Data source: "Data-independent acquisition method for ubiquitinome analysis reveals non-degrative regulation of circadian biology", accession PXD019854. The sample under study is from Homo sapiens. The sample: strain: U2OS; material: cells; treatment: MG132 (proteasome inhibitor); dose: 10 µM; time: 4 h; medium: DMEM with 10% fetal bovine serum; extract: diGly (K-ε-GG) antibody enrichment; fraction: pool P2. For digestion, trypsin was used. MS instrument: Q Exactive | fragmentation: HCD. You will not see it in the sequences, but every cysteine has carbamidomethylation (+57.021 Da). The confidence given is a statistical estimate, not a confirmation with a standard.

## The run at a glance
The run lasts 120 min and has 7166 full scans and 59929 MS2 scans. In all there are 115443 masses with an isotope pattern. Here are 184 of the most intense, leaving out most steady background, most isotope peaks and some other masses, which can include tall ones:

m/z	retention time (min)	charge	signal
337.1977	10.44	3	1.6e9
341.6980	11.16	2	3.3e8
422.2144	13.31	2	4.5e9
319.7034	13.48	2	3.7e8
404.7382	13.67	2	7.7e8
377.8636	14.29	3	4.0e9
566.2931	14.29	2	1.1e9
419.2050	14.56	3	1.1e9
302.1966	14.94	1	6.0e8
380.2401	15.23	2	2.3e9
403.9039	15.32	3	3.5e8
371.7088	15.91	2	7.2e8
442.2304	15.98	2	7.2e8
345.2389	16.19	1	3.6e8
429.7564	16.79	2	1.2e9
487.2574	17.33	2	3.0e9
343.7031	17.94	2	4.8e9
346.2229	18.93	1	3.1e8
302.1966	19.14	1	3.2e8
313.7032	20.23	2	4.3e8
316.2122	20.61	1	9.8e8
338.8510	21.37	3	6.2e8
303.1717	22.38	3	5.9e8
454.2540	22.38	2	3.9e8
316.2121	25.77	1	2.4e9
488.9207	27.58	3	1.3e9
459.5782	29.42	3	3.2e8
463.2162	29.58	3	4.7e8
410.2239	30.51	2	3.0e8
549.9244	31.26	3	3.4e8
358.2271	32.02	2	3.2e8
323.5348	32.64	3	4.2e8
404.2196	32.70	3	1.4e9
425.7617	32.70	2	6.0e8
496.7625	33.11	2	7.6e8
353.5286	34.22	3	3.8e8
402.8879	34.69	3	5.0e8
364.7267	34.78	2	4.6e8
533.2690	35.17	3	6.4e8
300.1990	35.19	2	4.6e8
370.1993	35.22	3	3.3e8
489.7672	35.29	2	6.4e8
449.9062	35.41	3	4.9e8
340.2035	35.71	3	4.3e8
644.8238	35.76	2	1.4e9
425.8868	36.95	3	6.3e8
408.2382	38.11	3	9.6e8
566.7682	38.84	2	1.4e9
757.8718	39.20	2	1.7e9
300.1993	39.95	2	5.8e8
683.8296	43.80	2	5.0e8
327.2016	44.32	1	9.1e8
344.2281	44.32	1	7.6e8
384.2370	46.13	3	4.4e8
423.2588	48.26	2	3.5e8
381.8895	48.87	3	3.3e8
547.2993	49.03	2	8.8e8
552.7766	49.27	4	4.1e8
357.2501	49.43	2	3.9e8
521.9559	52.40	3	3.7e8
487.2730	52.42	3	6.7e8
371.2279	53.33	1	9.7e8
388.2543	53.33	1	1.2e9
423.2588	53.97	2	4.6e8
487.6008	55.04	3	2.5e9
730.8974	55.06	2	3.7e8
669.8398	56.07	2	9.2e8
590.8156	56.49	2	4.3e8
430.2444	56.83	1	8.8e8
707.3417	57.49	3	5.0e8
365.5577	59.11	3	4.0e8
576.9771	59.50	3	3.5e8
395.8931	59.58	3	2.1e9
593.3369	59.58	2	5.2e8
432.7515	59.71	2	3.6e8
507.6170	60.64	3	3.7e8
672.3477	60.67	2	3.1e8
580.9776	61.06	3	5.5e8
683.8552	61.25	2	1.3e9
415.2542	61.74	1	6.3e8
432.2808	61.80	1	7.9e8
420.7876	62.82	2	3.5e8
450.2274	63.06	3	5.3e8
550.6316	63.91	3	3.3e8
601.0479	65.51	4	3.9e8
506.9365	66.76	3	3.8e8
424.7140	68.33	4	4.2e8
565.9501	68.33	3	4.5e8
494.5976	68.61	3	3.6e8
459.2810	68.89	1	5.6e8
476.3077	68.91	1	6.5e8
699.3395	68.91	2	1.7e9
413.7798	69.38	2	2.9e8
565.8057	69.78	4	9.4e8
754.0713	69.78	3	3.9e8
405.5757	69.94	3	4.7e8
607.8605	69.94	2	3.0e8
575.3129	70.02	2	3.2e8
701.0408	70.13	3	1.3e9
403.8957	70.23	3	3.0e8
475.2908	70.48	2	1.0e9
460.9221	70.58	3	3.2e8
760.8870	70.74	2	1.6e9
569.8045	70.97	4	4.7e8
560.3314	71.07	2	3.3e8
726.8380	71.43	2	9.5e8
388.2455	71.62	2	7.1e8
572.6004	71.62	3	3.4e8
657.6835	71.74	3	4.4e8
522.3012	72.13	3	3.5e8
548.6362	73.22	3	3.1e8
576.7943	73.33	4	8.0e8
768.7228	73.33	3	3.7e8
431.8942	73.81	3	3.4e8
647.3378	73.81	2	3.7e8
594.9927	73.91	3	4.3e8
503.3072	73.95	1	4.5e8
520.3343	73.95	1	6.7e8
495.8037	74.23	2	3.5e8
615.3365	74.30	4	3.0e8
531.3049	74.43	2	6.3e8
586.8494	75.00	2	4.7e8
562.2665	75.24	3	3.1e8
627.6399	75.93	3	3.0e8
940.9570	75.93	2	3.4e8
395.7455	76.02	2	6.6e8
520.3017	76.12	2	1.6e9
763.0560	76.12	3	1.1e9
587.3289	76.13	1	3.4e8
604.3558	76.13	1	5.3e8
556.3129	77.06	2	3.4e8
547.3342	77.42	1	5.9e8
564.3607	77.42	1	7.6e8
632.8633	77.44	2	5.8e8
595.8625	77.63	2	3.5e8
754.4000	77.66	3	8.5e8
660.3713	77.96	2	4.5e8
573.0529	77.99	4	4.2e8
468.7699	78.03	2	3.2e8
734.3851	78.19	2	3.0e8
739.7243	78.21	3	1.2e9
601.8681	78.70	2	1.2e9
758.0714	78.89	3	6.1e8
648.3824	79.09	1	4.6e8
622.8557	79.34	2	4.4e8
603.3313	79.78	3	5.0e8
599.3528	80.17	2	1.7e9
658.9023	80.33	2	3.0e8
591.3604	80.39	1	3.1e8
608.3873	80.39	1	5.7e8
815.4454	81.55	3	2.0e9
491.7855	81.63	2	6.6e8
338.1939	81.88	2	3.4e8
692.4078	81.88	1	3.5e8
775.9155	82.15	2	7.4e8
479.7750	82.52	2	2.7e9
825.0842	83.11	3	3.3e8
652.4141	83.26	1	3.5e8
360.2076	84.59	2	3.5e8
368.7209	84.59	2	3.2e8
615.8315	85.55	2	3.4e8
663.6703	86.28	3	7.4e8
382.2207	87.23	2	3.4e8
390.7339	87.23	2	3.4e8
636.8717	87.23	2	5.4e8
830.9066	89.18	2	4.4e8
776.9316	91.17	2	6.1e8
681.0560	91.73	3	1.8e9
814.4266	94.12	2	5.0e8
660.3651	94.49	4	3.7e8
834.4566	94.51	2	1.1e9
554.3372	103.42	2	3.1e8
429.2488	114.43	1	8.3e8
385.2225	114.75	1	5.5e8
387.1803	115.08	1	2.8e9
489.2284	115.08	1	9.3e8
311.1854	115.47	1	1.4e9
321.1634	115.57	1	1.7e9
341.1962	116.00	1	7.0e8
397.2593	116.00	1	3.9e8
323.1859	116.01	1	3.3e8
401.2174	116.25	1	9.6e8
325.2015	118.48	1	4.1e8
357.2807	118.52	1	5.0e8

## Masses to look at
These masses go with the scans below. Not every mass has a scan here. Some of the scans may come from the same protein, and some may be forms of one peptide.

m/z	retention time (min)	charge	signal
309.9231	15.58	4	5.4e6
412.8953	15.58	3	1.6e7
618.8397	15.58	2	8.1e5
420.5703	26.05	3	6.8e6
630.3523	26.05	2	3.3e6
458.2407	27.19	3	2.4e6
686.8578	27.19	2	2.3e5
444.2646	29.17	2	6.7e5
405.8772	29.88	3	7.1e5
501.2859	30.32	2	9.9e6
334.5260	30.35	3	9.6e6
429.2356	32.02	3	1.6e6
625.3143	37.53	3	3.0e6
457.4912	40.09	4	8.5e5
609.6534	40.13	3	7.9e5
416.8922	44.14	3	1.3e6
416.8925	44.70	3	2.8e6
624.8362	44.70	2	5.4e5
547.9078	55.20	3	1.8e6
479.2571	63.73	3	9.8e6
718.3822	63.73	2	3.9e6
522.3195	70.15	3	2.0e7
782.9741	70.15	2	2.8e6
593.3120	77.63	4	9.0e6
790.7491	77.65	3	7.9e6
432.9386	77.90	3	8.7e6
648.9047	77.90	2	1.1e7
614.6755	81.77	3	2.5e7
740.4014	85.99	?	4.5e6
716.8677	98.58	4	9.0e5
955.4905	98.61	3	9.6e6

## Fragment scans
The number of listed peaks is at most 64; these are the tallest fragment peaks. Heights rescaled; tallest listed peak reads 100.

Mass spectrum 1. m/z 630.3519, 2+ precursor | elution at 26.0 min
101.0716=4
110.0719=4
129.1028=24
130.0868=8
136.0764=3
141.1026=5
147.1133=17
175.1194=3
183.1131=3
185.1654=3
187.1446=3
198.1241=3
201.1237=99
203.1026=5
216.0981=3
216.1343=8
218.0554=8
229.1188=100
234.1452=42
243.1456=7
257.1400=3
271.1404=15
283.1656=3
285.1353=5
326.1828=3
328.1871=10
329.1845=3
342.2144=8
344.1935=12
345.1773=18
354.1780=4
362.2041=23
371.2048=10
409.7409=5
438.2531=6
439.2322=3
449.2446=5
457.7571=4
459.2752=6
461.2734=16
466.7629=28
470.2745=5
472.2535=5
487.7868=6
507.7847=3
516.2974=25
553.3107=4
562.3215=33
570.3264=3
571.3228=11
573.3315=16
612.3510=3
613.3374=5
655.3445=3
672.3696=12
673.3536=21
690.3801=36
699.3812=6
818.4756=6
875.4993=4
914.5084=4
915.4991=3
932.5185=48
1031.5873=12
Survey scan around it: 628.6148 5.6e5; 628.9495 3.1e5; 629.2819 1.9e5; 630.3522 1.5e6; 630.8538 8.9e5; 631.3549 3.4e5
Assigned peaks:
147.1133: y1
234.1452: y2
362.2041: y3
461.2734: y4
562.3215: y5
690.3801: y6
932.5185: y7
466.7629: y7++
1031.5873: y8
516.2974: y8++
229.1188: b2
328.1871: b3
570.3264: b4
129.1028: y1-H2O
130.0868: y1-NH3
216.1343: y2-H2O
344.1935: y3-H2O
345.1773: y3-NH3
672.3696: y6-H2O
673.3536: y6-NH3
914.5084: y7-H2O
915.4991: y7-NH3
457.7571: y7-H2O++
507.7847: y8-NH3++
201.1237: a2
216.0981: int(QS)
329.1845: int(QTV)
342.2144: int(VK(gg))
371.2048: int(K(gg)Q)
470.2745: int(VK(gg)Q)
472.2535: int(K(gg)QT)
571.3228: int(VK(gg)QT)
101.0716: imm Q
Best hit: DLVK(gg)QTVQSK
Posterior probability: 0.99
Protein: Baculoviral IAP repeat-containing protein 2 (BIRC2, Q13490)

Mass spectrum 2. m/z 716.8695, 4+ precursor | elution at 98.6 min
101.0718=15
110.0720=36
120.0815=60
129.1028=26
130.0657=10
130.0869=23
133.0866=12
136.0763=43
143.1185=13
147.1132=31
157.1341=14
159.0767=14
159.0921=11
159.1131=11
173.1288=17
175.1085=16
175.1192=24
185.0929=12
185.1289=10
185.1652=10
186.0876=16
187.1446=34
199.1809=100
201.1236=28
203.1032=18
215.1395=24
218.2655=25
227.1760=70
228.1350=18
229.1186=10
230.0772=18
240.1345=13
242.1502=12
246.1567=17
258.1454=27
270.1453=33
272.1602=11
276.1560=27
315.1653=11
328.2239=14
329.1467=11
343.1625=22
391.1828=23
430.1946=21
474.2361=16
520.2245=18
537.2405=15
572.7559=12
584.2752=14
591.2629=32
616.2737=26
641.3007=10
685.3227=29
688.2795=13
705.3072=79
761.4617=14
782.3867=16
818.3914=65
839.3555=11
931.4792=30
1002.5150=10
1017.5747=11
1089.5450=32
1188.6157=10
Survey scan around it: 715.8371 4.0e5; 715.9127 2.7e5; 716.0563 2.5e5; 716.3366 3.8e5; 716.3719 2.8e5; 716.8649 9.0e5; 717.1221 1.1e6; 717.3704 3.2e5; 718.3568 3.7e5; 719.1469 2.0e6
Assigned peaks:
147.1132: y1
276.1560: y2
391.1828: y3
520.2245: y4
591.2629: y5
705.3072: y6
818.3914: y7
931.4792: y8
1002.5150: y9
1089.5450: y10
1188.6157: y11
227.1760: b2
328.2239: b3
782.3867: b13++
129.1028: y1-H2O
130.0869: y1-NH3
258.1454: y2-H2O
688.2795: y6-NH3
199.1809: a2
157.1341: int(AL-CO)
159.0767: int(TG)
173.1288: int(TV-CO)
175.1085: int(TT-CO)
185.0929: int(TT-H2O)
185.1289: int(AL)
186.0876: int(NA)
187.1446: int(LT-CO)
201.1236: int(TV)
203.1032: int(TT)
215.1395: int(LT)
228.1350: int(LN)
229.1186: int(DI)
230.0772: int(ND)
272.1602: int(SAL)
315.1653: int(TVN)
329.1467: int(VND)
343.1625: int(NDI)
430.1946: int(TVND)
136.0763: imm Y
Best hit: ILTTGENYK(gg)TVNDIVSALLNAEDEK
Posterior probability: 0.99
Protein: Baculoviral IAP repeat-containing protein 2 (BIRC2, Q13490)

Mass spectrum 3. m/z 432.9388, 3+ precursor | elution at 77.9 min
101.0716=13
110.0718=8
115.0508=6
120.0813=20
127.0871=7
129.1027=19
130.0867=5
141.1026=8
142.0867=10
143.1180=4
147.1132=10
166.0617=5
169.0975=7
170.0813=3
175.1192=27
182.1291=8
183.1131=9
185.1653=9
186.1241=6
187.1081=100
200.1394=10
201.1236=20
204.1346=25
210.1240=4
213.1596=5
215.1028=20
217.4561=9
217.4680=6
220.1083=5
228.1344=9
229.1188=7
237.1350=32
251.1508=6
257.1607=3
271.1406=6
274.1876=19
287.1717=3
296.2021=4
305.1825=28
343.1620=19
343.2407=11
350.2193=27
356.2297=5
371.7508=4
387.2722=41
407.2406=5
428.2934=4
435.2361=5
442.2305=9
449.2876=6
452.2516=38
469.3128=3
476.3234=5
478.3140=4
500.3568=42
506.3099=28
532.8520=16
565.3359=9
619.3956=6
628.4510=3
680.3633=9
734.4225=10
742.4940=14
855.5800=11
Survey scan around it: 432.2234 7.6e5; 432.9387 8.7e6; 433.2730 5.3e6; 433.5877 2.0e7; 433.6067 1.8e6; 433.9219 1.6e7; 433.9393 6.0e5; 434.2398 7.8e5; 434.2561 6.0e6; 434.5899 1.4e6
Assigned peaks:
175.1192: y1
274.1876: y2
387.2722: y3
500.3568: y4
742.4940: y5
371.7508: y5++
855.5800: y6
428.2934: y6++
215.1028: b2
343.1620: b3
442.2305: b4
257.1607: y2-NH3
469.3128: y7-NH3++
187.1081: a2
101.0716: imm Q
Best hit: DVQVLK(gg)ILVR
Posterior probability: 0.99
Protein: Tetratricopeptide repeat protein 27 (TTC27, Q6P3X3)
Further peaks fit a co-eluting peptide: VHLVGIDIFTGK, 3+, precursor 433.59. Ions: y1 147.1132, y2 204.1346, b2 237.1350, y3 305.1825, b3 350.2193, b4 449.2876, y4 452.2516, b5 506.3099, y5 565.3359, b6 619.3956, y6 680.3633, b7 734.4225

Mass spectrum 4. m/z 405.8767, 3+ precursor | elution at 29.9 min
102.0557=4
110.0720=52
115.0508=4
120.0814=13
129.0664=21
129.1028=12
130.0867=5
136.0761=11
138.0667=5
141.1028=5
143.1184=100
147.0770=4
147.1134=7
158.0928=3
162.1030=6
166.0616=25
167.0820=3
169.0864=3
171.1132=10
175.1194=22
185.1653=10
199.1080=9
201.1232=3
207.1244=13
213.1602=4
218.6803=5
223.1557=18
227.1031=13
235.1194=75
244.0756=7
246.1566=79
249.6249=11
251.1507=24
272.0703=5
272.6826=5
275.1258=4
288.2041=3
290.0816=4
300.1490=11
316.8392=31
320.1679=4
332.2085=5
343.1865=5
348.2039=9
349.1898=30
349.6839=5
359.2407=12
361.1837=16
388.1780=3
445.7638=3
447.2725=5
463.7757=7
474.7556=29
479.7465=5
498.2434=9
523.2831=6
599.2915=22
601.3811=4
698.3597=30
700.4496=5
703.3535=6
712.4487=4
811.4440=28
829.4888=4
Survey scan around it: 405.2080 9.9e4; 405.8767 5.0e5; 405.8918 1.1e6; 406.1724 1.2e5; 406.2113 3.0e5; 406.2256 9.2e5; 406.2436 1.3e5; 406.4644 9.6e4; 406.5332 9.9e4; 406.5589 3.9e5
Assigned peaks:
175.1194: y1
246.1566: y2
359.2407: y3
601.3811: y4
700.4496: y5
829.4888: y6
463.7757: y7++
290.0816: b2
158.0928: y1-NH3
272.0703: b2-H2O
102.0557: a1
Best hit: ECPEVK(gg)LAR
Posterior probability: 0.99
Protein: Terminal uridylyltransferase 4 (TUT4, Q5TAX3)
Further peaks fit a co-eluting peptide: GIPHLVTHDAR, 3+, precursor 405.89. Ions: b2 171.1132, y3 361.1837, y4 498.2434, y5 599.2915, y6 698.3597, y7 811.4440

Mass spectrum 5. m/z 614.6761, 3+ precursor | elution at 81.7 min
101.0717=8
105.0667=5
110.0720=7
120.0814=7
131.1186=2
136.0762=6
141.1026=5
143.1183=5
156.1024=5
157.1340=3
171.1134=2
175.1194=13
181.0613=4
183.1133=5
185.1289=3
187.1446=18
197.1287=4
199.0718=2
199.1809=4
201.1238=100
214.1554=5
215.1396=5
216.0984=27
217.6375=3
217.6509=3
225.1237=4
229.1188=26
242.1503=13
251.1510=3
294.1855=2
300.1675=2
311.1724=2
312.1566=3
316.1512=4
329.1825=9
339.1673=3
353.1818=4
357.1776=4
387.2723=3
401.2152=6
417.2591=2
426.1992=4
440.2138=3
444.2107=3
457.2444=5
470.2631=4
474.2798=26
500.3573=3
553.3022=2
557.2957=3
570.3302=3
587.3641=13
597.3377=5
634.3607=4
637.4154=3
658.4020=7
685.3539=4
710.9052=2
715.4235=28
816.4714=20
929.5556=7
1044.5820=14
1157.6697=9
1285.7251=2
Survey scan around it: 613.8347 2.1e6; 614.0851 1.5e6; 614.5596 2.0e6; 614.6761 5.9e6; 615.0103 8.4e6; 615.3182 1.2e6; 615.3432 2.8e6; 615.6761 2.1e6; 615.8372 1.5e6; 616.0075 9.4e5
Assigned peaks:
175.1194: y1
417.2591: y2
474.2798: y3
587.3641: y4
294.1855: y4++
658.4020: y5
715.4235: y6
816.4714: y7
929.5556: y8
1044.5820: y9
1157.6697: y10
1285.7251: y11
229.1188: b2
316.1512: b3
444.2107: b4
557.2957: b5
685.3539: b6
634.3607: y11-H2O++
426.1992: b4-H2O
201.1238: a2
143.1183: int(LG-CO)
157.1340: int(AL-CO)
171.1134: int(LG)
185.1289: int(AL)
187.1446: int(LT-CO)
197.1287: int(LT-H2O)
214.1554: int(QL-CO)
215.1396: int(LT)
216.0984: int(SQ)
242.1503: int(QL)
300.1675: int(GK(gg))
311.1724: int(ISQ-H2O)
329.1825: int(ISQ)
357.1776: int(QID)
457.2444: int(SQLQ)
470.2631: int(LQID)
101.0717: imm Q
Best hit: DISQLQIDLTGALGK(gg)R
Posterior probability: 0.99
Protein: Tetratricopeptide repeat protein 27 (TTC27, Q6P3X3)

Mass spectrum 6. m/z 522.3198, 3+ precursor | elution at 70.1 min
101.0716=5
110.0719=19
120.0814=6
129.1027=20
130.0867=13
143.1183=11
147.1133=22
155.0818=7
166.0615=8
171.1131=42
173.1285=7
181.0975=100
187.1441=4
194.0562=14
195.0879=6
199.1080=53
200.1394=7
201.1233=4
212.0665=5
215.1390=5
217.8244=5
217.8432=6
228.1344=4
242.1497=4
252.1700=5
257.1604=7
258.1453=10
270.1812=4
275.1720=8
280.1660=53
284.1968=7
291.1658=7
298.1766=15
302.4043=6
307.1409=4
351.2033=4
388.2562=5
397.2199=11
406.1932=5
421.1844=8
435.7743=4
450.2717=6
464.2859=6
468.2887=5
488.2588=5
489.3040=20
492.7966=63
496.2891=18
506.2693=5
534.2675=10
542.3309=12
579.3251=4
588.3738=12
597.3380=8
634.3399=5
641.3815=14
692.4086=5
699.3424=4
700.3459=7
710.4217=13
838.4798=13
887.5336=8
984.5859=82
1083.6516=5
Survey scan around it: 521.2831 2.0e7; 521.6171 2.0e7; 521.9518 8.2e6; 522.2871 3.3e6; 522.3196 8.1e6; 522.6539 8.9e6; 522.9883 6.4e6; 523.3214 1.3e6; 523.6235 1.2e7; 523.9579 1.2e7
Assigned peaks:
147.1133: y1
275.1720: y2
388.2562: y3
489.3040: y4
588.3738: y5
887.5336: y7
984.5859: y8
492.7966: y8++
1083.6516: y9
542.3309: y9++
641.3815: y11++
171.1131: b2
284.1968: b3
129.1027: y1-H2O
130.0867: y1-NH3
257.1604: y2-H2O
258.1453: y2-NH3
464.2859: b5-H2O
143.1183: a2
280.1660: int(PTV-H2O)
298.1766: int(PTV)
397.2199: int(PGK(gg))
496.2891: int(VPGK(gg))
597.3380: int(PGK(gg)VT)
710.4217: int(PGK(gg)VTL)
101.0716: imm Q
Best hit: LGIPTVPGK(gg)VTLQK
Posterior probability: 0.99
Protein: PRKCA-binding protein (PICK1, Q9NRD5)

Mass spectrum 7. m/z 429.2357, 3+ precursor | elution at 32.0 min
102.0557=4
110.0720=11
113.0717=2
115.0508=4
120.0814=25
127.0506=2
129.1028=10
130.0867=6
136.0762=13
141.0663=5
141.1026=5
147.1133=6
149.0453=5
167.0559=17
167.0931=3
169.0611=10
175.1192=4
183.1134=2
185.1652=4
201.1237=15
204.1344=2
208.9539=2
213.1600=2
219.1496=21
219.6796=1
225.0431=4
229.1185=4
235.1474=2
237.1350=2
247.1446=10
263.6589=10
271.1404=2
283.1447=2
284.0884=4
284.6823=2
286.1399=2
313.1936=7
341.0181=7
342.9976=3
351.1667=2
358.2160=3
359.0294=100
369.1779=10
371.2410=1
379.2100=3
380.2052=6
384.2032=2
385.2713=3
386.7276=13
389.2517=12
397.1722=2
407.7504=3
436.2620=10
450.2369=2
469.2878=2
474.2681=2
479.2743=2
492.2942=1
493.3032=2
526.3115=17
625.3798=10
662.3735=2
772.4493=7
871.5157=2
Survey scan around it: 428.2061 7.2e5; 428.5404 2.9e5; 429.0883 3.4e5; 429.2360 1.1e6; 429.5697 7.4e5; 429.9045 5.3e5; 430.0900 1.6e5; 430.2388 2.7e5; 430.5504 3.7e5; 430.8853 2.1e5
Assigned peaks:
147.1133: y1
389.2517: y2
526.3115: y3
263.6589: y3++
625.3798: y4
313.1936: y4++
772.4493: y5
386.7276: y5++
871.5157: y6
436.2620: y6++
129.1028: y1-H2O
130.0867: y1-NH3
371.2410: y2-H2O
169.0611: b2-H2O
284.0884: b3-H2O
397.1722: b4-H2O
102.0557: a1
286.1399: int(GDI)
384.2032: int(FVH)
479.2743: int(VHK(gg))
110.0720: imm H
120.0814: imm F
Best hit: EGDIVFVHK(gg)K
Posterior probability: 0.99
Protein: E3 ubiquitin-protein ligase SH3RF1 (SH3RF1, Q7Z6J0) (or a close relative)

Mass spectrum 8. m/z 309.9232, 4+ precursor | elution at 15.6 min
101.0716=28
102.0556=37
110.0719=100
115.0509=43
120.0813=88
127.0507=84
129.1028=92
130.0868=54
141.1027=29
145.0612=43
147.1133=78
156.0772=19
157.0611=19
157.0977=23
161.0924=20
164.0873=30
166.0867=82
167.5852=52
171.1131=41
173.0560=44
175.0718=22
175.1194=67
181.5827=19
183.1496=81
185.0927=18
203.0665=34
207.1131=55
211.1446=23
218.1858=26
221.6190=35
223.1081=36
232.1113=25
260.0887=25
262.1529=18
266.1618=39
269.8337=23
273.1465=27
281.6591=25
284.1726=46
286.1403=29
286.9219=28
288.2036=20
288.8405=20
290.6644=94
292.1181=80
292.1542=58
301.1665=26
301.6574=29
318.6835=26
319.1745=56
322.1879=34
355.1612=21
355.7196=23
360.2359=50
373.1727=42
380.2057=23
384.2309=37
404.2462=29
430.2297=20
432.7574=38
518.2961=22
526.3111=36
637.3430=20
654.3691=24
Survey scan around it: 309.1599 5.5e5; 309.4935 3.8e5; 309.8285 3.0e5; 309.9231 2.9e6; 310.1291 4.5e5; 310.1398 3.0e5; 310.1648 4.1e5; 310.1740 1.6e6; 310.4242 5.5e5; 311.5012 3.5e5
Assigned peaks:
147.1133: y1
284.1726: y2
526.3111: y3
654.3691: y4
384.2309: y5++
432.7574: y6++
288.8405: y6+++
171.1131: b2
286.1403: b3
373.1727: b4
129.1028: y1-H2O
130.0868: y1-NH3
266.1618: y2-H2O
637.3430: y4-NH3
319.1745: y4-NH3++
355.1612: b4-H2O
260.0887: int(GDS)
101.0716: imm Q
110.0719: imm H
Best hit: LGDSPIQK(gg)HK
Posterior probability: 0.99
Protein: Baculoviral IAP repeat-containing protein 2 (BIRC2, Q13490)

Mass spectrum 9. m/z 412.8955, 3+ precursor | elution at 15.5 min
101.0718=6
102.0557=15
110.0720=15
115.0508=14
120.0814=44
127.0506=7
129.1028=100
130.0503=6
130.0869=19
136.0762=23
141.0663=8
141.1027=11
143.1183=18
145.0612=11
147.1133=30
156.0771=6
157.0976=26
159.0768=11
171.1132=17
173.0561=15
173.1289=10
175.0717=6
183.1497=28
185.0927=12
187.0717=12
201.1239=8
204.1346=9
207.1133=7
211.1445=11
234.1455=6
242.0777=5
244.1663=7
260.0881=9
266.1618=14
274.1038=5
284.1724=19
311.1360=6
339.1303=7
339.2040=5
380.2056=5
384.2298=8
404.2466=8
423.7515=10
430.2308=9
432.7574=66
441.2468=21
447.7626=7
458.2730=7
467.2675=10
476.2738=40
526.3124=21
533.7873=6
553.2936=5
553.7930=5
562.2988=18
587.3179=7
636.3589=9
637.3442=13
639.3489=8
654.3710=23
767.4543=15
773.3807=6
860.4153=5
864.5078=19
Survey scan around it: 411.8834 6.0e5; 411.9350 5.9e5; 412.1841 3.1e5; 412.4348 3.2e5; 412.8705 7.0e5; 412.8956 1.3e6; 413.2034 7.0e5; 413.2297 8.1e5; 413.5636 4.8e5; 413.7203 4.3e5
Same neutral mass as scan 8, at another charge and at about the same time. Shared peaks include scan 8's b2, y1, y2, y3, y4, y5++ and y6++.
Assigned peaks:
147.1133: y1
284.1724: y2
526.3124: y3
654.3710: y4
767.4543: y5
384.2298: y5++
864.5078: y6
432.7574: y6++
476.2738: y7++
533.7873: y8++
562.2988: y9++
171.1132: b2
129.1028: y1-H2O
130.0869: y1-NH3
266.1618: y2-H2O
636.3589: y4-H2O
637.3442: y4-NH3
467.2675: y7-H2O++
553.2936: y9-H2O++
143.1183: a2
242.0777: int(GDS-H2O)
260.0881: int(GDS)
339.2040: int(PIQ)
101.0718: imm Q
110.0720: imm H
553.7930: y9-H2O++ iso1
Best hit: LGDSPIQK(gg)HK
Posterior probability: 0.99
Protein: Baculoviral IAP repeat-containing protein 2 (BIRC2, Q13490)

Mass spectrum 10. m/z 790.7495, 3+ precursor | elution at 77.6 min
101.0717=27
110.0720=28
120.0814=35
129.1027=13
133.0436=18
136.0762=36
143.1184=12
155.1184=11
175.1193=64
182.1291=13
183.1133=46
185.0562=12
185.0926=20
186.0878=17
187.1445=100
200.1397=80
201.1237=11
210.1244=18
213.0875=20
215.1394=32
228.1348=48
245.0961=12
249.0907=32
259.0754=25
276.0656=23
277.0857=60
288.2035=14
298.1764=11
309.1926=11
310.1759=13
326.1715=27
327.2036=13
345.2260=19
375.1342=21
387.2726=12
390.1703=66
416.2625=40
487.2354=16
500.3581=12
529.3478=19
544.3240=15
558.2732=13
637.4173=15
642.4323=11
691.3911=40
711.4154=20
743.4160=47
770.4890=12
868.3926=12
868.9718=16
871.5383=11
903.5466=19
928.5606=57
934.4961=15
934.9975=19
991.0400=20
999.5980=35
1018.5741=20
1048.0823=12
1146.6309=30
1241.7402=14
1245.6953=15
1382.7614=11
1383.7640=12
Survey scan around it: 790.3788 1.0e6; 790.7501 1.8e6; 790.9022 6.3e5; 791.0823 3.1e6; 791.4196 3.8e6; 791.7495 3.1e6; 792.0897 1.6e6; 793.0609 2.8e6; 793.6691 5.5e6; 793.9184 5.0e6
Assigned peaks:
175.1193: y1
416.2625: y3
544.3240: y4
691.3911: y5
903.5466: y7
1018.5741: y8
1146.6309: y9
1245.6953: y10
1382.7614: y11
934.4961: y14++
991.0400: y15++
277.0857: b2
390.1703: b3
213.0875: b2-CH4SO
259.0754: b2-H2O
326.1715: b3-CH4SO
249.0907: a2
101.0717: imm Q
110.0720: imm H
120.0814: imm F
934.9975: y14++ iso1
1383.7640: y11 iso1
Best hit: M(ox)ELLDQK(gg)HVQDIVFQLQR
Posterior probability: 0.99
Protein: PRKCA-binding protein (PICK1, Q9NRD5)

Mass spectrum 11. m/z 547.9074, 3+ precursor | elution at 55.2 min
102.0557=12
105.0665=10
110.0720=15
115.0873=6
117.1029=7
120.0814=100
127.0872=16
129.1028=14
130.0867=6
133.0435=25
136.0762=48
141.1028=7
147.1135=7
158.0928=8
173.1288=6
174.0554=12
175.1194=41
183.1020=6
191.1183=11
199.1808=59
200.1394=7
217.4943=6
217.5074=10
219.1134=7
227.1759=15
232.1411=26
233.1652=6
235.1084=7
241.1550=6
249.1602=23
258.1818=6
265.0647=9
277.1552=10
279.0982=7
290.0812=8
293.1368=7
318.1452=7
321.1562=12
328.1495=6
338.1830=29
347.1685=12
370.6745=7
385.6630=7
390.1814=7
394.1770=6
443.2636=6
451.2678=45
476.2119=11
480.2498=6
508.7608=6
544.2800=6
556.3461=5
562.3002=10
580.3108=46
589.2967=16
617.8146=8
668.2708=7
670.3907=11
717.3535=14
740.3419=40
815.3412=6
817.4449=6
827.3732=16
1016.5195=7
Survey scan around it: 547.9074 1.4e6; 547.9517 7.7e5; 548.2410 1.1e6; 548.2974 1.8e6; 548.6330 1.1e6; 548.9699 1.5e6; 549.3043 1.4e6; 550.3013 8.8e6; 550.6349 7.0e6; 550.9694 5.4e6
Assigned peaks:
175.1194: y1
338.1830: y2
451.2678: y3
580.3108: y4
740.3419: y5
370.6745: y5++
827.3732: y6
390.1814: b2
668.2708: b4
815.3412: b5
158.0928: y1-NH3
321.1562: y2-NH3
562.3002: y4-H2O
235.1084: int(FS)
249.1602: int(LY-CO)
277.1552: int(LY)
279.0982: int(YD)
290.0812: int(CE)
102.0557: imm E
120.0814: imm F
133.0435: imm C(cam)
136.0762: imm Y
Best hit: M(ox)K(gg)YDFSCELYR
Posterior probability: 0.99
Protein: Baculoviral IAP repeat-containing protein 2 (BIRC2, Q13490)

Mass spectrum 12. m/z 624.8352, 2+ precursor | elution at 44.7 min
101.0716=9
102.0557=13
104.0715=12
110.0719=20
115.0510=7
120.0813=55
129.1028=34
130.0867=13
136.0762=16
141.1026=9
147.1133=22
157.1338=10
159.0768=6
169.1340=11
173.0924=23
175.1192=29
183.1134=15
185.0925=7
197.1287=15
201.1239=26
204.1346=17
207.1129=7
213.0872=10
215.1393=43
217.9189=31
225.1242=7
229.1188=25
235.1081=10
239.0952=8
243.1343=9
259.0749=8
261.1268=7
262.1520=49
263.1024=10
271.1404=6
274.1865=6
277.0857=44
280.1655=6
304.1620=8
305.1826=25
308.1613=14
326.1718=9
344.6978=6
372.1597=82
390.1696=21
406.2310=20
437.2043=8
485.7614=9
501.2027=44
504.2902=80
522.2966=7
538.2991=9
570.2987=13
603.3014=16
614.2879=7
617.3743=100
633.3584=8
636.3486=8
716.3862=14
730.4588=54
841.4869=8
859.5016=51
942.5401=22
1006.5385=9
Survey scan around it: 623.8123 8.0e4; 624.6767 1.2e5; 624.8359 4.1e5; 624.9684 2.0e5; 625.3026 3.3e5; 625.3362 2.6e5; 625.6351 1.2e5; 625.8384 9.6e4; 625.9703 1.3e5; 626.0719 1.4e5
Assigned peaks:
175.1192: y1
262.1520: y2
504.2902: y3
617.3743: y4
730.4588: y5
859.5016: y6
1006.5385: y7
243.1343: b2
390.1696: b3
841.4869: y6-H2O
942.5401: y7-CH4SO
225.1242: b2-H2O
326.1718: b3-CH4SO
372.1597: b3-H2O
501.2027: b4-H2O
614.2879: b5-H2O
102.0557: a1
215.1393: a2
259.0749: int(M(ox)E-H2O)
261.1268: int(LM(ox))
277.0857: int(M(ox)E)
Best hit: ELM(ox)ELLK(gg)SR
Posterior probability: 0.99
Protein: Lymphoid-specific helicase (HELLS, Q9NRZ9)

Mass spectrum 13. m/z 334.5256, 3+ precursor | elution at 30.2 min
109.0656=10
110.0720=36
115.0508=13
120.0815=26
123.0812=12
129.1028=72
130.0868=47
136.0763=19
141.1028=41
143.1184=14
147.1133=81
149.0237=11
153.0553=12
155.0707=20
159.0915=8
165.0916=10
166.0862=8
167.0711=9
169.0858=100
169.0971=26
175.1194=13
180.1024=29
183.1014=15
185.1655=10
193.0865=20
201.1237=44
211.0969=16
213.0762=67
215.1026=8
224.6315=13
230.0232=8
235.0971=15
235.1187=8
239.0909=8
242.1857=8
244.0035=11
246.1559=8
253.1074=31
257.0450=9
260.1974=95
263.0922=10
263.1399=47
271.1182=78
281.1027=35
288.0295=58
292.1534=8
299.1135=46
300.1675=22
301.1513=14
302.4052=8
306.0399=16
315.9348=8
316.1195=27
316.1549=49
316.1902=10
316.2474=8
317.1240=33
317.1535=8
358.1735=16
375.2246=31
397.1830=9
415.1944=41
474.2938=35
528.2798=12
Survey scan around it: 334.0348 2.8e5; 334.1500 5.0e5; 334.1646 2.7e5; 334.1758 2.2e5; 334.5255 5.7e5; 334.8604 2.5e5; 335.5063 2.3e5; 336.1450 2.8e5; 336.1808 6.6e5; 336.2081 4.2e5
Assigned peaks:
147.1133: y1
260.1974: y2
375.2246: y3
474.2938: y4
300.1675: b2
415.1944: b3
528.2798: b4
129.1028: y1-H2O
130.0868: y1-NH3
242.1857: y2-H2O
397.1830: b3-H2O
Best hit: K(gg)GDIVDIK
Posterior probability: 0.99
Protein: Large ribosomal subunit protein eL21 (RPL21, P46778)

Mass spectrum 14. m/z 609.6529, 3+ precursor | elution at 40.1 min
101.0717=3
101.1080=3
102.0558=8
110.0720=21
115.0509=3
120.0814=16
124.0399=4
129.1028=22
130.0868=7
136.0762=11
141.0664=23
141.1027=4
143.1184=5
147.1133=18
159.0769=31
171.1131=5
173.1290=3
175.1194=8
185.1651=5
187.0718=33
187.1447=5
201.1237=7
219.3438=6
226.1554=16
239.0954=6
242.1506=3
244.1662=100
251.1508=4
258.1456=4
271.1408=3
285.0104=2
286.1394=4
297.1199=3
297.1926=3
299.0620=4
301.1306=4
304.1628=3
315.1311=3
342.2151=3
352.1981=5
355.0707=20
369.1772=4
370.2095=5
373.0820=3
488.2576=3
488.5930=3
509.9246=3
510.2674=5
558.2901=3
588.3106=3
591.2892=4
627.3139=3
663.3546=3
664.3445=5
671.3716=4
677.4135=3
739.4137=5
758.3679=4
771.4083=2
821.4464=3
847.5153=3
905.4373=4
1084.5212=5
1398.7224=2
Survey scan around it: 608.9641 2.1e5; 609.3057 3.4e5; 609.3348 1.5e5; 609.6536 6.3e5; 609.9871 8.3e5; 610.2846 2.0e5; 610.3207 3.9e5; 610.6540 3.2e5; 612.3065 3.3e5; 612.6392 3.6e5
Assigned peaks:
147.1133: y1
244.1662: y2
558.2901: y5
671.3716: y6
664.3445: y10++
771.4083: y12++
187.0718: b2
286.1394: b3
129.1028: y1-H2O
130.0868: y1-NH3
226.1554: y2-H2O
369.1772: b4-H2O
159.0769: a2
258.1456: a3
173.1290: int(VT-CO)
201.1237: int(VT)
242.1506: int(LQ)
251.1508: int(IH)
301.1306: int(HY)
315.1311: int(QAD)
352.1981: int(TIH)
101.0717: imm Q
101.1080: imm K
102.0558: imm E
110.0720: imm H
136.0762: imm Y
Best hit: GEVTIHYNK(gg)LQADPK
Posterior probability: 0.99
Protein: PRKCA-binding protein (PICK1, Q9NRD5)

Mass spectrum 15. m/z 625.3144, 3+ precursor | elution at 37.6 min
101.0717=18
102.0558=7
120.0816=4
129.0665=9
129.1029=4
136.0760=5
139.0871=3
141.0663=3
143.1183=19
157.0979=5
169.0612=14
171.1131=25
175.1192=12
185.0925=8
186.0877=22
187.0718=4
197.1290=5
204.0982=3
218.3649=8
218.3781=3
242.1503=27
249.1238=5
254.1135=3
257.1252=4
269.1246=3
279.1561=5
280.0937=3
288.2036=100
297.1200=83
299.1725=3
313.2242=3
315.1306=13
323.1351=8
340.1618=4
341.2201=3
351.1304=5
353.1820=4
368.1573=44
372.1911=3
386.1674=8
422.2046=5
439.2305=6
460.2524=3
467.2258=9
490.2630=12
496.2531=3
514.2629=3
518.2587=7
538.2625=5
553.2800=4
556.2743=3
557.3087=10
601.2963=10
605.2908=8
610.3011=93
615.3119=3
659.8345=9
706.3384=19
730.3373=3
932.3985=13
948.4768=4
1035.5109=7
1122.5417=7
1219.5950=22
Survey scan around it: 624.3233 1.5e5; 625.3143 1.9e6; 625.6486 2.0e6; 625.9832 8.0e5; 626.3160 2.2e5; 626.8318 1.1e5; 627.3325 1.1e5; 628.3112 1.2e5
Assigned peaks:
175.1192: y1
288.2036: y2
490.2630: y4
605.2908: y5
706.3384: y6
948.4768: y7
1035.5109: y8
518.2587: y8++
1122.5417: y9
1219.5950: y10
610.3011: y10++
659.8345: y11++
187.0718: b2
315.1306: b3
386.1674: b4
556.2743: b6
601.2963: y10-H2O++
169.0612: b2-H2O
297.1200: b3-H2O
368.1573: b4-H2O
467.2258: b5-H2O
538.2625: b6-H2O
102.0558: a1
143.1183: int(AV-CO)
157.0979: int(PS-CO)
171.1131: int(AV)
185.0925: int(PS)
186.0877: int(GQ)
197.1290: int(VP)
242.1503: int(AVA)
257.1252: int(GQA)
299.1725: int(QAV)
341.2201: int(AVAV)
514.2629: int(PSSK(gg))
615.3119: int(PSSK(gg)T)
730.3373: int(PSSK(gg)TD)
101.0717: imm Q
Best hit: EGQAVAVPSSK(gg)TDSDIR
Posterior probability: 0.99
Protein: Zinc finger protein basonuclin-2 (BNC2, Q6ZN30)

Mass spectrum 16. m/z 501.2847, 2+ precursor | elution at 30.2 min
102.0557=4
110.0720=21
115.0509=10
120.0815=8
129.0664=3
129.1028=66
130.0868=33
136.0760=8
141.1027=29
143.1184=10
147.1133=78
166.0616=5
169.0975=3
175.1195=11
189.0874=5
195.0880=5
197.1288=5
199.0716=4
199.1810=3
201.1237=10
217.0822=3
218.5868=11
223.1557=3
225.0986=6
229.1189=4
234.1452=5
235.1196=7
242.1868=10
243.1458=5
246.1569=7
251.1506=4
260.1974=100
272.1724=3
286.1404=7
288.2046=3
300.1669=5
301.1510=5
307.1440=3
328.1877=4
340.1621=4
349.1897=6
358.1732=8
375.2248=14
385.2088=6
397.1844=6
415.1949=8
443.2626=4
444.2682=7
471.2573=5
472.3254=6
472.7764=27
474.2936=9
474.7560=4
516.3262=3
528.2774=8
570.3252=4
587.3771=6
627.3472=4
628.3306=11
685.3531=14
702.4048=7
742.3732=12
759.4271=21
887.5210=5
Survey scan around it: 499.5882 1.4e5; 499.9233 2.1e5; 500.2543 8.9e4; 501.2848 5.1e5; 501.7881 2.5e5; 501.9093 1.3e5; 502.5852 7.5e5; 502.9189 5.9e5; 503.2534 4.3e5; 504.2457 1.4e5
The same neutral mass as scan 13, in a different charge state and at about the same time. Shared peaks include scan 13's b2, b3, b4, y1, y2, y3 and y4.
Assigned peaks:
147.1133: y1
260.1974: y2
375.2248: y3
474.2936: y4
587.3771: y5
702.4048: y6
759.4271: y7
300.1669: b2
415.1949: b3
528.2774: b4
627.3472: b5
742.3732: b6
129.1028: y1-H2O
130.0868: y1-NH3
242.1868: y2-H2O
397.1844: b3-H2O
272.1724: a2
201.1237: int(DI-CO)
229.1189: int(DI)
286.1404: int(GDI)
328.1877: int(DIV)
385.2088: int(GDIV)
Best hit: K(gg)GDIVDIK
Posterior probability: 0.99
Protein: Large ribosomal subunit protein eL21 (RPL21, P46778)

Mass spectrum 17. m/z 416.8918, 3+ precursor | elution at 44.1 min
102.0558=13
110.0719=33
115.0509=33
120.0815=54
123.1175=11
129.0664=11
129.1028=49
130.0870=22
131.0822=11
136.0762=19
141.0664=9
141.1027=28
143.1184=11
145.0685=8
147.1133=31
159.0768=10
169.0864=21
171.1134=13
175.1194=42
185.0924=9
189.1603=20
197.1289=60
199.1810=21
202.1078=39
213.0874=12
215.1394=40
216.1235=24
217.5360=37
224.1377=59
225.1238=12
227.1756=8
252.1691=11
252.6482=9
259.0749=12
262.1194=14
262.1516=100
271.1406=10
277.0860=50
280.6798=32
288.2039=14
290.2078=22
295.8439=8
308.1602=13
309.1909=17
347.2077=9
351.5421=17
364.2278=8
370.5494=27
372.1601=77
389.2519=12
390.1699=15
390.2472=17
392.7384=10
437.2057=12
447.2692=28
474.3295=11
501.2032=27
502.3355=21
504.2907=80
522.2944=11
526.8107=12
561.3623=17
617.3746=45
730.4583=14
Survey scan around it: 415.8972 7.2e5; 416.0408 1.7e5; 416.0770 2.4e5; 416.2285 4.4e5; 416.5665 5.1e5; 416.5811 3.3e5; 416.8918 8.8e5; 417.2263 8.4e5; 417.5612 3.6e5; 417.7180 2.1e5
The same neutral mass as scan 12, at another charge. The peaks in common include that scan's b3, y1, y2, y3, y4 and y5.
Assigned peaks:
175.1194: y1
262.1516: y2
504.2907: y3
252.6482: y3++
617.3746: y4
309.1909: y4++
730.4583: y5
390.1699: b3
225.1238: b2-H2O
372.1601: b3-H2O
501.2032: b4-H2O
102.0558: a1
215.1394: a2
Best hit: ELM(ox)ELLK(gg)SR
Posterior probability: 0.99
Protein: Lymphoid-specific helicase (HELLS, Q9NRZ9)

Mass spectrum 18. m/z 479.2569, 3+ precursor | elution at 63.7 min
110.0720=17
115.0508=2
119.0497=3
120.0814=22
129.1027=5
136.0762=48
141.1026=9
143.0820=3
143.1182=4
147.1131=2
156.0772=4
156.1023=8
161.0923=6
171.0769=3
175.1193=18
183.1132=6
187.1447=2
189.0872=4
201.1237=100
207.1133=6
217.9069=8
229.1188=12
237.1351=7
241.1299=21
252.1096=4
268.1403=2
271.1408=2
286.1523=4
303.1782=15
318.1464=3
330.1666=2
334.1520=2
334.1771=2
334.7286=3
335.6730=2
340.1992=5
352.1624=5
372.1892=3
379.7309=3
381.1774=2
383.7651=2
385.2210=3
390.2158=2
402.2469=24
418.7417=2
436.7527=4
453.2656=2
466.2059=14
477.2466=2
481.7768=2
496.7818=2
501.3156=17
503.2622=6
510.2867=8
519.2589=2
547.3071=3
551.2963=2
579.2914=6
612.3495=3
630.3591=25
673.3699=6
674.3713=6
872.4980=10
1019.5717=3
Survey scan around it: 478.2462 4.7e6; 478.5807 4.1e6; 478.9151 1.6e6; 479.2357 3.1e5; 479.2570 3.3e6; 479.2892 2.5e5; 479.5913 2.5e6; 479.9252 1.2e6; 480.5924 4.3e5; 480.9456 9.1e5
Assigned peaks:
175.1193: y1
303.1782: y2
402.2469: y3
501.3156: y4
630.3591: y5
872.4980: y6
436.7527: y6++
1019.5717: y7
510.2867: y7++
229.1188: b2
330.1666: b3
286.1523: y2-NH3
385.2210: y3-NH3
612.3495: y5-H2O
201.1237: a2
161.0923: int(TS-CO)
171.0769: int(TS-H2O)
189.0872: int(TS)
372.1892: int(K(gg)E)
390.2158: int(FK(gg))
477.2466: int(SFK(gg))
519.2589: int(FK(gg)E)
120.0814: imm F
Best hit: DITSFK(gg)EVVQR
Posterior probability: 0.99
Protein: Tetratricopeptide repeat protein 27 (TTC27, Q6P3X3)

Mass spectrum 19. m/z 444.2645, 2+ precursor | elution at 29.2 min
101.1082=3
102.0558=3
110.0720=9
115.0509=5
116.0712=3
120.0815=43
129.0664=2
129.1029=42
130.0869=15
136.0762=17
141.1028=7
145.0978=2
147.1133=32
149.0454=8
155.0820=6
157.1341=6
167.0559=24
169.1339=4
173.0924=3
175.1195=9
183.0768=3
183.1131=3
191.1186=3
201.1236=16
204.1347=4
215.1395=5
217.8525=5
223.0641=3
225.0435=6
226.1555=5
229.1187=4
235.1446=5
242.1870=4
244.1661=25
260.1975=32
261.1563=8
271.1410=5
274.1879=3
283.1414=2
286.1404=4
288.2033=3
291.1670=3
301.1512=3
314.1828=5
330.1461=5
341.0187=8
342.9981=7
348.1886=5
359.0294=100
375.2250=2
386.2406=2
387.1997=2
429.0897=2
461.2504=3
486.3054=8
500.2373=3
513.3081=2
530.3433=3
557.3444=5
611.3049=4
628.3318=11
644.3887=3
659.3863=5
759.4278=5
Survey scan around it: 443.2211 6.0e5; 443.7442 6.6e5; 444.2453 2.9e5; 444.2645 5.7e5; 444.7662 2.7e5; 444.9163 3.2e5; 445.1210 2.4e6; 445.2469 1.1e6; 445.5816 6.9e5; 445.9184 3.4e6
Compared with scan 16, the neutral mass is about 114.04 Da lighter. The peaks in common include that scan's y1, y2, y3 and y7. Shifted by that mass: that scan's b3 to 301.1512, b5 to 513.3081, b6 to 628.3318.
Assigned peaks:
147.1133: y1
260.1975: y2
375.2250: y3
759.4278: y7
301.1512: b3
513.3081: b5
628.3318: b6
129.1029: y1-H2O
130.0869: y1-NH3
242.1870: y2-H2O
283.1414: b3-H2O
611.3049: b6-NH3
101.1082: a1
Best hit: KGDIVDIK
Posterior probability: 0.99
Protein: Large ribosomal subunit protein eL21 (RPL21, P46778)

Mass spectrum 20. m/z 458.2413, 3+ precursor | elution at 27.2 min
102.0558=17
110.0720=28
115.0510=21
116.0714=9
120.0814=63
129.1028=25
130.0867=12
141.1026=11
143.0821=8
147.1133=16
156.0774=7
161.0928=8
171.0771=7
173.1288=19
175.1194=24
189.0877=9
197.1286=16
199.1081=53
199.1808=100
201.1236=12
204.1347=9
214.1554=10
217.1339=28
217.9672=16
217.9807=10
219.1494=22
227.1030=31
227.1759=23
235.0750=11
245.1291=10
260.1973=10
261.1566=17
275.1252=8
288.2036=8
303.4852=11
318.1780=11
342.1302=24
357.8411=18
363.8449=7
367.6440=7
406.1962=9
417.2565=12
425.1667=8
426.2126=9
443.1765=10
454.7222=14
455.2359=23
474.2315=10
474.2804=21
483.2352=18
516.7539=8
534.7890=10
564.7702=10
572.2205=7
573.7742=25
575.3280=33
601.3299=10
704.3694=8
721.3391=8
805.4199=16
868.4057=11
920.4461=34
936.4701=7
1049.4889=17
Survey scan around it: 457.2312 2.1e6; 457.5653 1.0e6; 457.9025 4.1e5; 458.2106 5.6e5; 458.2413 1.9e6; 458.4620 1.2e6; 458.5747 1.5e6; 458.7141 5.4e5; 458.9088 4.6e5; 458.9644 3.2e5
Assigned peaks:
175.1194: y1
417.2565: y2
474.2804: y3
575.3280: y4
704.3694: y5
805.4199: y6
920.4461: y7
1049.4889: y8
573.7742: y9++
227.1759: b2
564.7702: y9-H2O++
199.1808: a2
342.1302: int(PED)
443.1765: int(PEDT)
572.2205: int(PEDTE)
102.0558: imm E
Best hit: LLPEDTETGK(gg)R
Posterior probability: 0.99
Protein: E3 ubiquitin-protein ligase RNF169 (RNF169, Q8NCN4)

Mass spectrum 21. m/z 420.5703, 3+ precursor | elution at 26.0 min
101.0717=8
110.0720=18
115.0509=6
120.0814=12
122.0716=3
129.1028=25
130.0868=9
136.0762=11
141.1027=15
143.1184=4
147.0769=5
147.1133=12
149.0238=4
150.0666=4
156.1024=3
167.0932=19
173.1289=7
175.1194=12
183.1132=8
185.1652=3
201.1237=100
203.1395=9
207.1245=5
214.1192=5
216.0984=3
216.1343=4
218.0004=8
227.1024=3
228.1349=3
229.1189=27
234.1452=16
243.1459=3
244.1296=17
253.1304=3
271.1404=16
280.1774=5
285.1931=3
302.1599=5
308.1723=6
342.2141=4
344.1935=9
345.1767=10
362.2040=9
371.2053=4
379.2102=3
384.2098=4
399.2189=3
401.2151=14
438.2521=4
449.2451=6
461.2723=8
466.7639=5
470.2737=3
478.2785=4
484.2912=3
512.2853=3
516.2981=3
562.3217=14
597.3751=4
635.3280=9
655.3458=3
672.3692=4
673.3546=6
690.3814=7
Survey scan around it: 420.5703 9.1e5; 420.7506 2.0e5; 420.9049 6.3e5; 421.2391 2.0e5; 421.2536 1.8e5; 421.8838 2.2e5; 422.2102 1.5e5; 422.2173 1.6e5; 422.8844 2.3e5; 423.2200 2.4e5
Same neutral mass as scan 1, in a different charge state and at about the same time. The peaks in common include scan 1's y1, y2, y3, y4, y5, y6, y7++ and y8++.
Assigned peaks:
147.1133: y1
234.1452: y2
362.2040: y3
461.2723: y4
562.3217: y5
690.3814: y6
466.7639: y7++
516.2981: y8++
229.1189: b2
129.1028: y1-H2O
130.0868: y1-NH3
216.1343: y2-H2O
344.1935: y3-H2O
345.1767: y3-NH3
672.3692: y6-H2O
673.3546: y6-NH3
201.1237: a2
216.0984: int(QS)
228.1349: int(VQ)
342.2141: int(VK(gg))
371.2053: int(K(gg)Q)
470.2737: int(VK(gg)Q)
101.0717: imm Q
Best hit: DLVK(gg)QTVQSK
Posterior probability: 0.99
Protein: Baculoviral IAP repeat-containing protein 2 (BIRC2, Q13490)

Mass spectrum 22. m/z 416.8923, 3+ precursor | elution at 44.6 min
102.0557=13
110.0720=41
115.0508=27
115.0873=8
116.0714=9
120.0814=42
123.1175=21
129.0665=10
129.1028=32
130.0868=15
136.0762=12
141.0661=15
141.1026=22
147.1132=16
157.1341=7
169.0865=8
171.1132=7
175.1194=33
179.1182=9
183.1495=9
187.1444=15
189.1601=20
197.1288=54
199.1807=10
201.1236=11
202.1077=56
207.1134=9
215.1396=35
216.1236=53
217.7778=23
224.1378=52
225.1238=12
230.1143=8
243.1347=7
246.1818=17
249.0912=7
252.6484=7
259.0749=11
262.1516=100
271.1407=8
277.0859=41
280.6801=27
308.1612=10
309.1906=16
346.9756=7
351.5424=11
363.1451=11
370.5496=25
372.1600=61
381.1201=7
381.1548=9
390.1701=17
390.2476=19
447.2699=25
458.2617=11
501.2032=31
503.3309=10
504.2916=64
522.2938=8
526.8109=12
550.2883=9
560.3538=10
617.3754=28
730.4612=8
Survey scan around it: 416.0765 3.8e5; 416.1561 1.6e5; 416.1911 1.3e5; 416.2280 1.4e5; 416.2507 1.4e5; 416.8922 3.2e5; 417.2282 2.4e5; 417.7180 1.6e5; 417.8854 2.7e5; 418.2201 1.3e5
The same neutral mass as scan 12, in a different charge state and at about the same time. Recurring here: scan 12's b2, b3, y1, y2, y3, y4 and y5.
Assigned peaks:
175.1194: y1
262.1516: y2
504.2916: y3
252.6484: y3++
617.3754: y4
309.1906: y4++
730.4612: y5
243.1347: b2
390.1701: b3
225.1238: b2-H2O
372.1600: b3-H2O
501.2032: b4-H2O
102.0557: a1
215.1396: a2
Best hit: ELM(ox)ELLK(gg)SR
Posterior probability: 0.99
Protein: Lymphoid-specific helicase (HELLS, Q9NRZ9)

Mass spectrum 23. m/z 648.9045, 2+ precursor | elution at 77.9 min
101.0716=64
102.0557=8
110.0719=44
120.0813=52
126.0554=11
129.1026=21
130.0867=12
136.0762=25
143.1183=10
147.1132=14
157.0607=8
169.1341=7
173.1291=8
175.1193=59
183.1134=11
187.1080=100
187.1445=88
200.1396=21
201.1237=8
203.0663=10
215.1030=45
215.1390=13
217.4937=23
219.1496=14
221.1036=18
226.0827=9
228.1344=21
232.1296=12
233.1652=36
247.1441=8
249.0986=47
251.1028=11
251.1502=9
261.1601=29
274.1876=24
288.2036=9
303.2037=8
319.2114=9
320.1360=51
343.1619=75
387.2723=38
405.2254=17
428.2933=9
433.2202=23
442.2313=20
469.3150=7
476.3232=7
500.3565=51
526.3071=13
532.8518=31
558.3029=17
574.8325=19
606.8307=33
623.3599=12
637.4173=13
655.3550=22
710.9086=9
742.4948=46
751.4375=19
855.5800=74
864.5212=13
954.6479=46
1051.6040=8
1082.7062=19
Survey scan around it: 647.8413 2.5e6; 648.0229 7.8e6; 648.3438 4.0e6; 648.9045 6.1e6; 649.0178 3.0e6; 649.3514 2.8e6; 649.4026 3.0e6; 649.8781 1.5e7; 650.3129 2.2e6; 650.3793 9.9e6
Same neutral mass as scan 3, at another charge and at about the same time. Recurring here: scan 3's b4, y1, y2, y3, y4, y5, y6 and y6++.
Assigned peaks:
175.1193: y1
274.1876: y2
387.2723: y3
500.3565: y4
742.4948: y5
855.5800: y6
428.2933: y6++
954.6479: y7
1082.7062: y8
215.1030: b2
343.1619: b3
442.2313: b4
469.3150: y7-NH3++
187.1080: a2
101.0716: imm Q
Best hit: DVQVLK(gg)ILVR
Posterior probability: 0.99
Protein: Tetratricopeptide repeat protein 27 (TTC27, Q6P3X3)

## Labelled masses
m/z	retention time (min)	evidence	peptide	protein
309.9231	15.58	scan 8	LGDSPIQK(gg)HK	BIRC2
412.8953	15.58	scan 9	LGDSPIQK(gg)HK	BIRC2
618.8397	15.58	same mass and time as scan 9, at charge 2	LGDSPIQK(gg)HK	BIRC2
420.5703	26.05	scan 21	DLVK(gg)QTVQSK	BIRC2
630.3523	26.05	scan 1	DLVK(gg)QTVQSK	BIRC2
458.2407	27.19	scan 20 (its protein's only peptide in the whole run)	LLPEDTETGK(gg)R	RNF169 (rests on one peptide)
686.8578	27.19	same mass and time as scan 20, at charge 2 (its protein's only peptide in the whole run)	LLPEDTETGK(gg)R	RNF169 (rests on one peptide)
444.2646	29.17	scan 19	KGDIVDIK	RPL21
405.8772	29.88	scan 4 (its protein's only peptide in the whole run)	ECPEVK(gg)LAR	TUT4 (rests on one peptide)
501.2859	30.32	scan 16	K(gg)GDIVDIK	RPL21
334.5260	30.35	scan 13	K(gg)GDIVDIK	RPL21
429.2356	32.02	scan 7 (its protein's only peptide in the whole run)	EGDIVFVHK(gg)K	SH3RF1 (or a close relative) (rests on one peptide)
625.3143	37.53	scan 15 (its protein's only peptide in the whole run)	EGQAVAVPSSK(gg)TDSDIR	BNC2 (rests on one peptide)
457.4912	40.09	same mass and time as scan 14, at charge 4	GEVTIHYNK(gg)LQADPK	PICK1
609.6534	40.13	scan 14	GEVTIHYNK(gg)LQADPK	PICK1
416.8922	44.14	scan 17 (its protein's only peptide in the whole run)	ELM(ox)ELLK(gg)SR	HELLS (rests on one peptide)
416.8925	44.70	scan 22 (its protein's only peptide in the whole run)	ELM(ox)ELLK(gg)SR	HELLS (rests on one peptide)
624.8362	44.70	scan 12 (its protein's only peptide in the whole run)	ELM(ox)ELLK(gg)SR	HELLS (rests on one peptide)
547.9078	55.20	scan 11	M(ox)K(gg)YDFSCELYR	BIRC2
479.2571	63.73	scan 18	DITSFK(gg)EVVQR	TTC27
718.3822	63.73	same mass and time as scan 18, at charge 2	DITSFK(gg)EVVQR	TTC27
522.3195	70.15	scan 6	LGIPTVPGK(gg)VTLQK	PICK1
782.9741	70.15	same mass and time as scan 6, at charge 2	LGIPTVPGK(gg)VTLQK	PICK1
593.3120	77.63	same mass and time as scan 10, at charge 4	M(ox)ELLDQK(gg)HVQDIVFQLQR	PICK1
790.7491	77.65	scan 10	M(ox)ELLDQK(gg)HVQDIVFQLQR	PICK1
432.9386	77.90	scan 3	DVQVLK(gg)ILVR	TTC27
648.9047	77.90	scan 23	DVQVLK(gg)ILVR	TTC27
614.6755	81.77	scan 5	DISQLQIDLTGALGK(gg)R	TTC27
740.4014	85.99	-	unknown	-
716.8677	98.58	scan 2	ILTTGENYK(gg)TVNDIVSALLNAEDEK	BIRC2
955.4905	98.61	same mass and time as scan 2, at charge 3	ILTTGENYK(gg)TVNDIVSALLNAEDEK	BIRC2

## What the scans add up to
- Scans 1, 2, 8, 9, 11 and 21: 4 peptides of Baculoviral IAP repeat-containing protein 2 (BIRC2, Q13490). These scans cover residues 39-49, 95-104 and 407-441 of its 618 residues.
- Scans 3, 5, 18 and 23: 3 peptides of Tetratricopeptide repeat protein 27 (TTC27, Q6P3X3). These scans cover residues 259-274, 664-673 and 753-763 of its 843 residues.
- Scans 6, 10 and 14: 3 peptides of PRKCA-binding protein (PICK1, Q9NRD5). These scans cover residues 14-27, 95-109 and 319-336 of its 415 residues.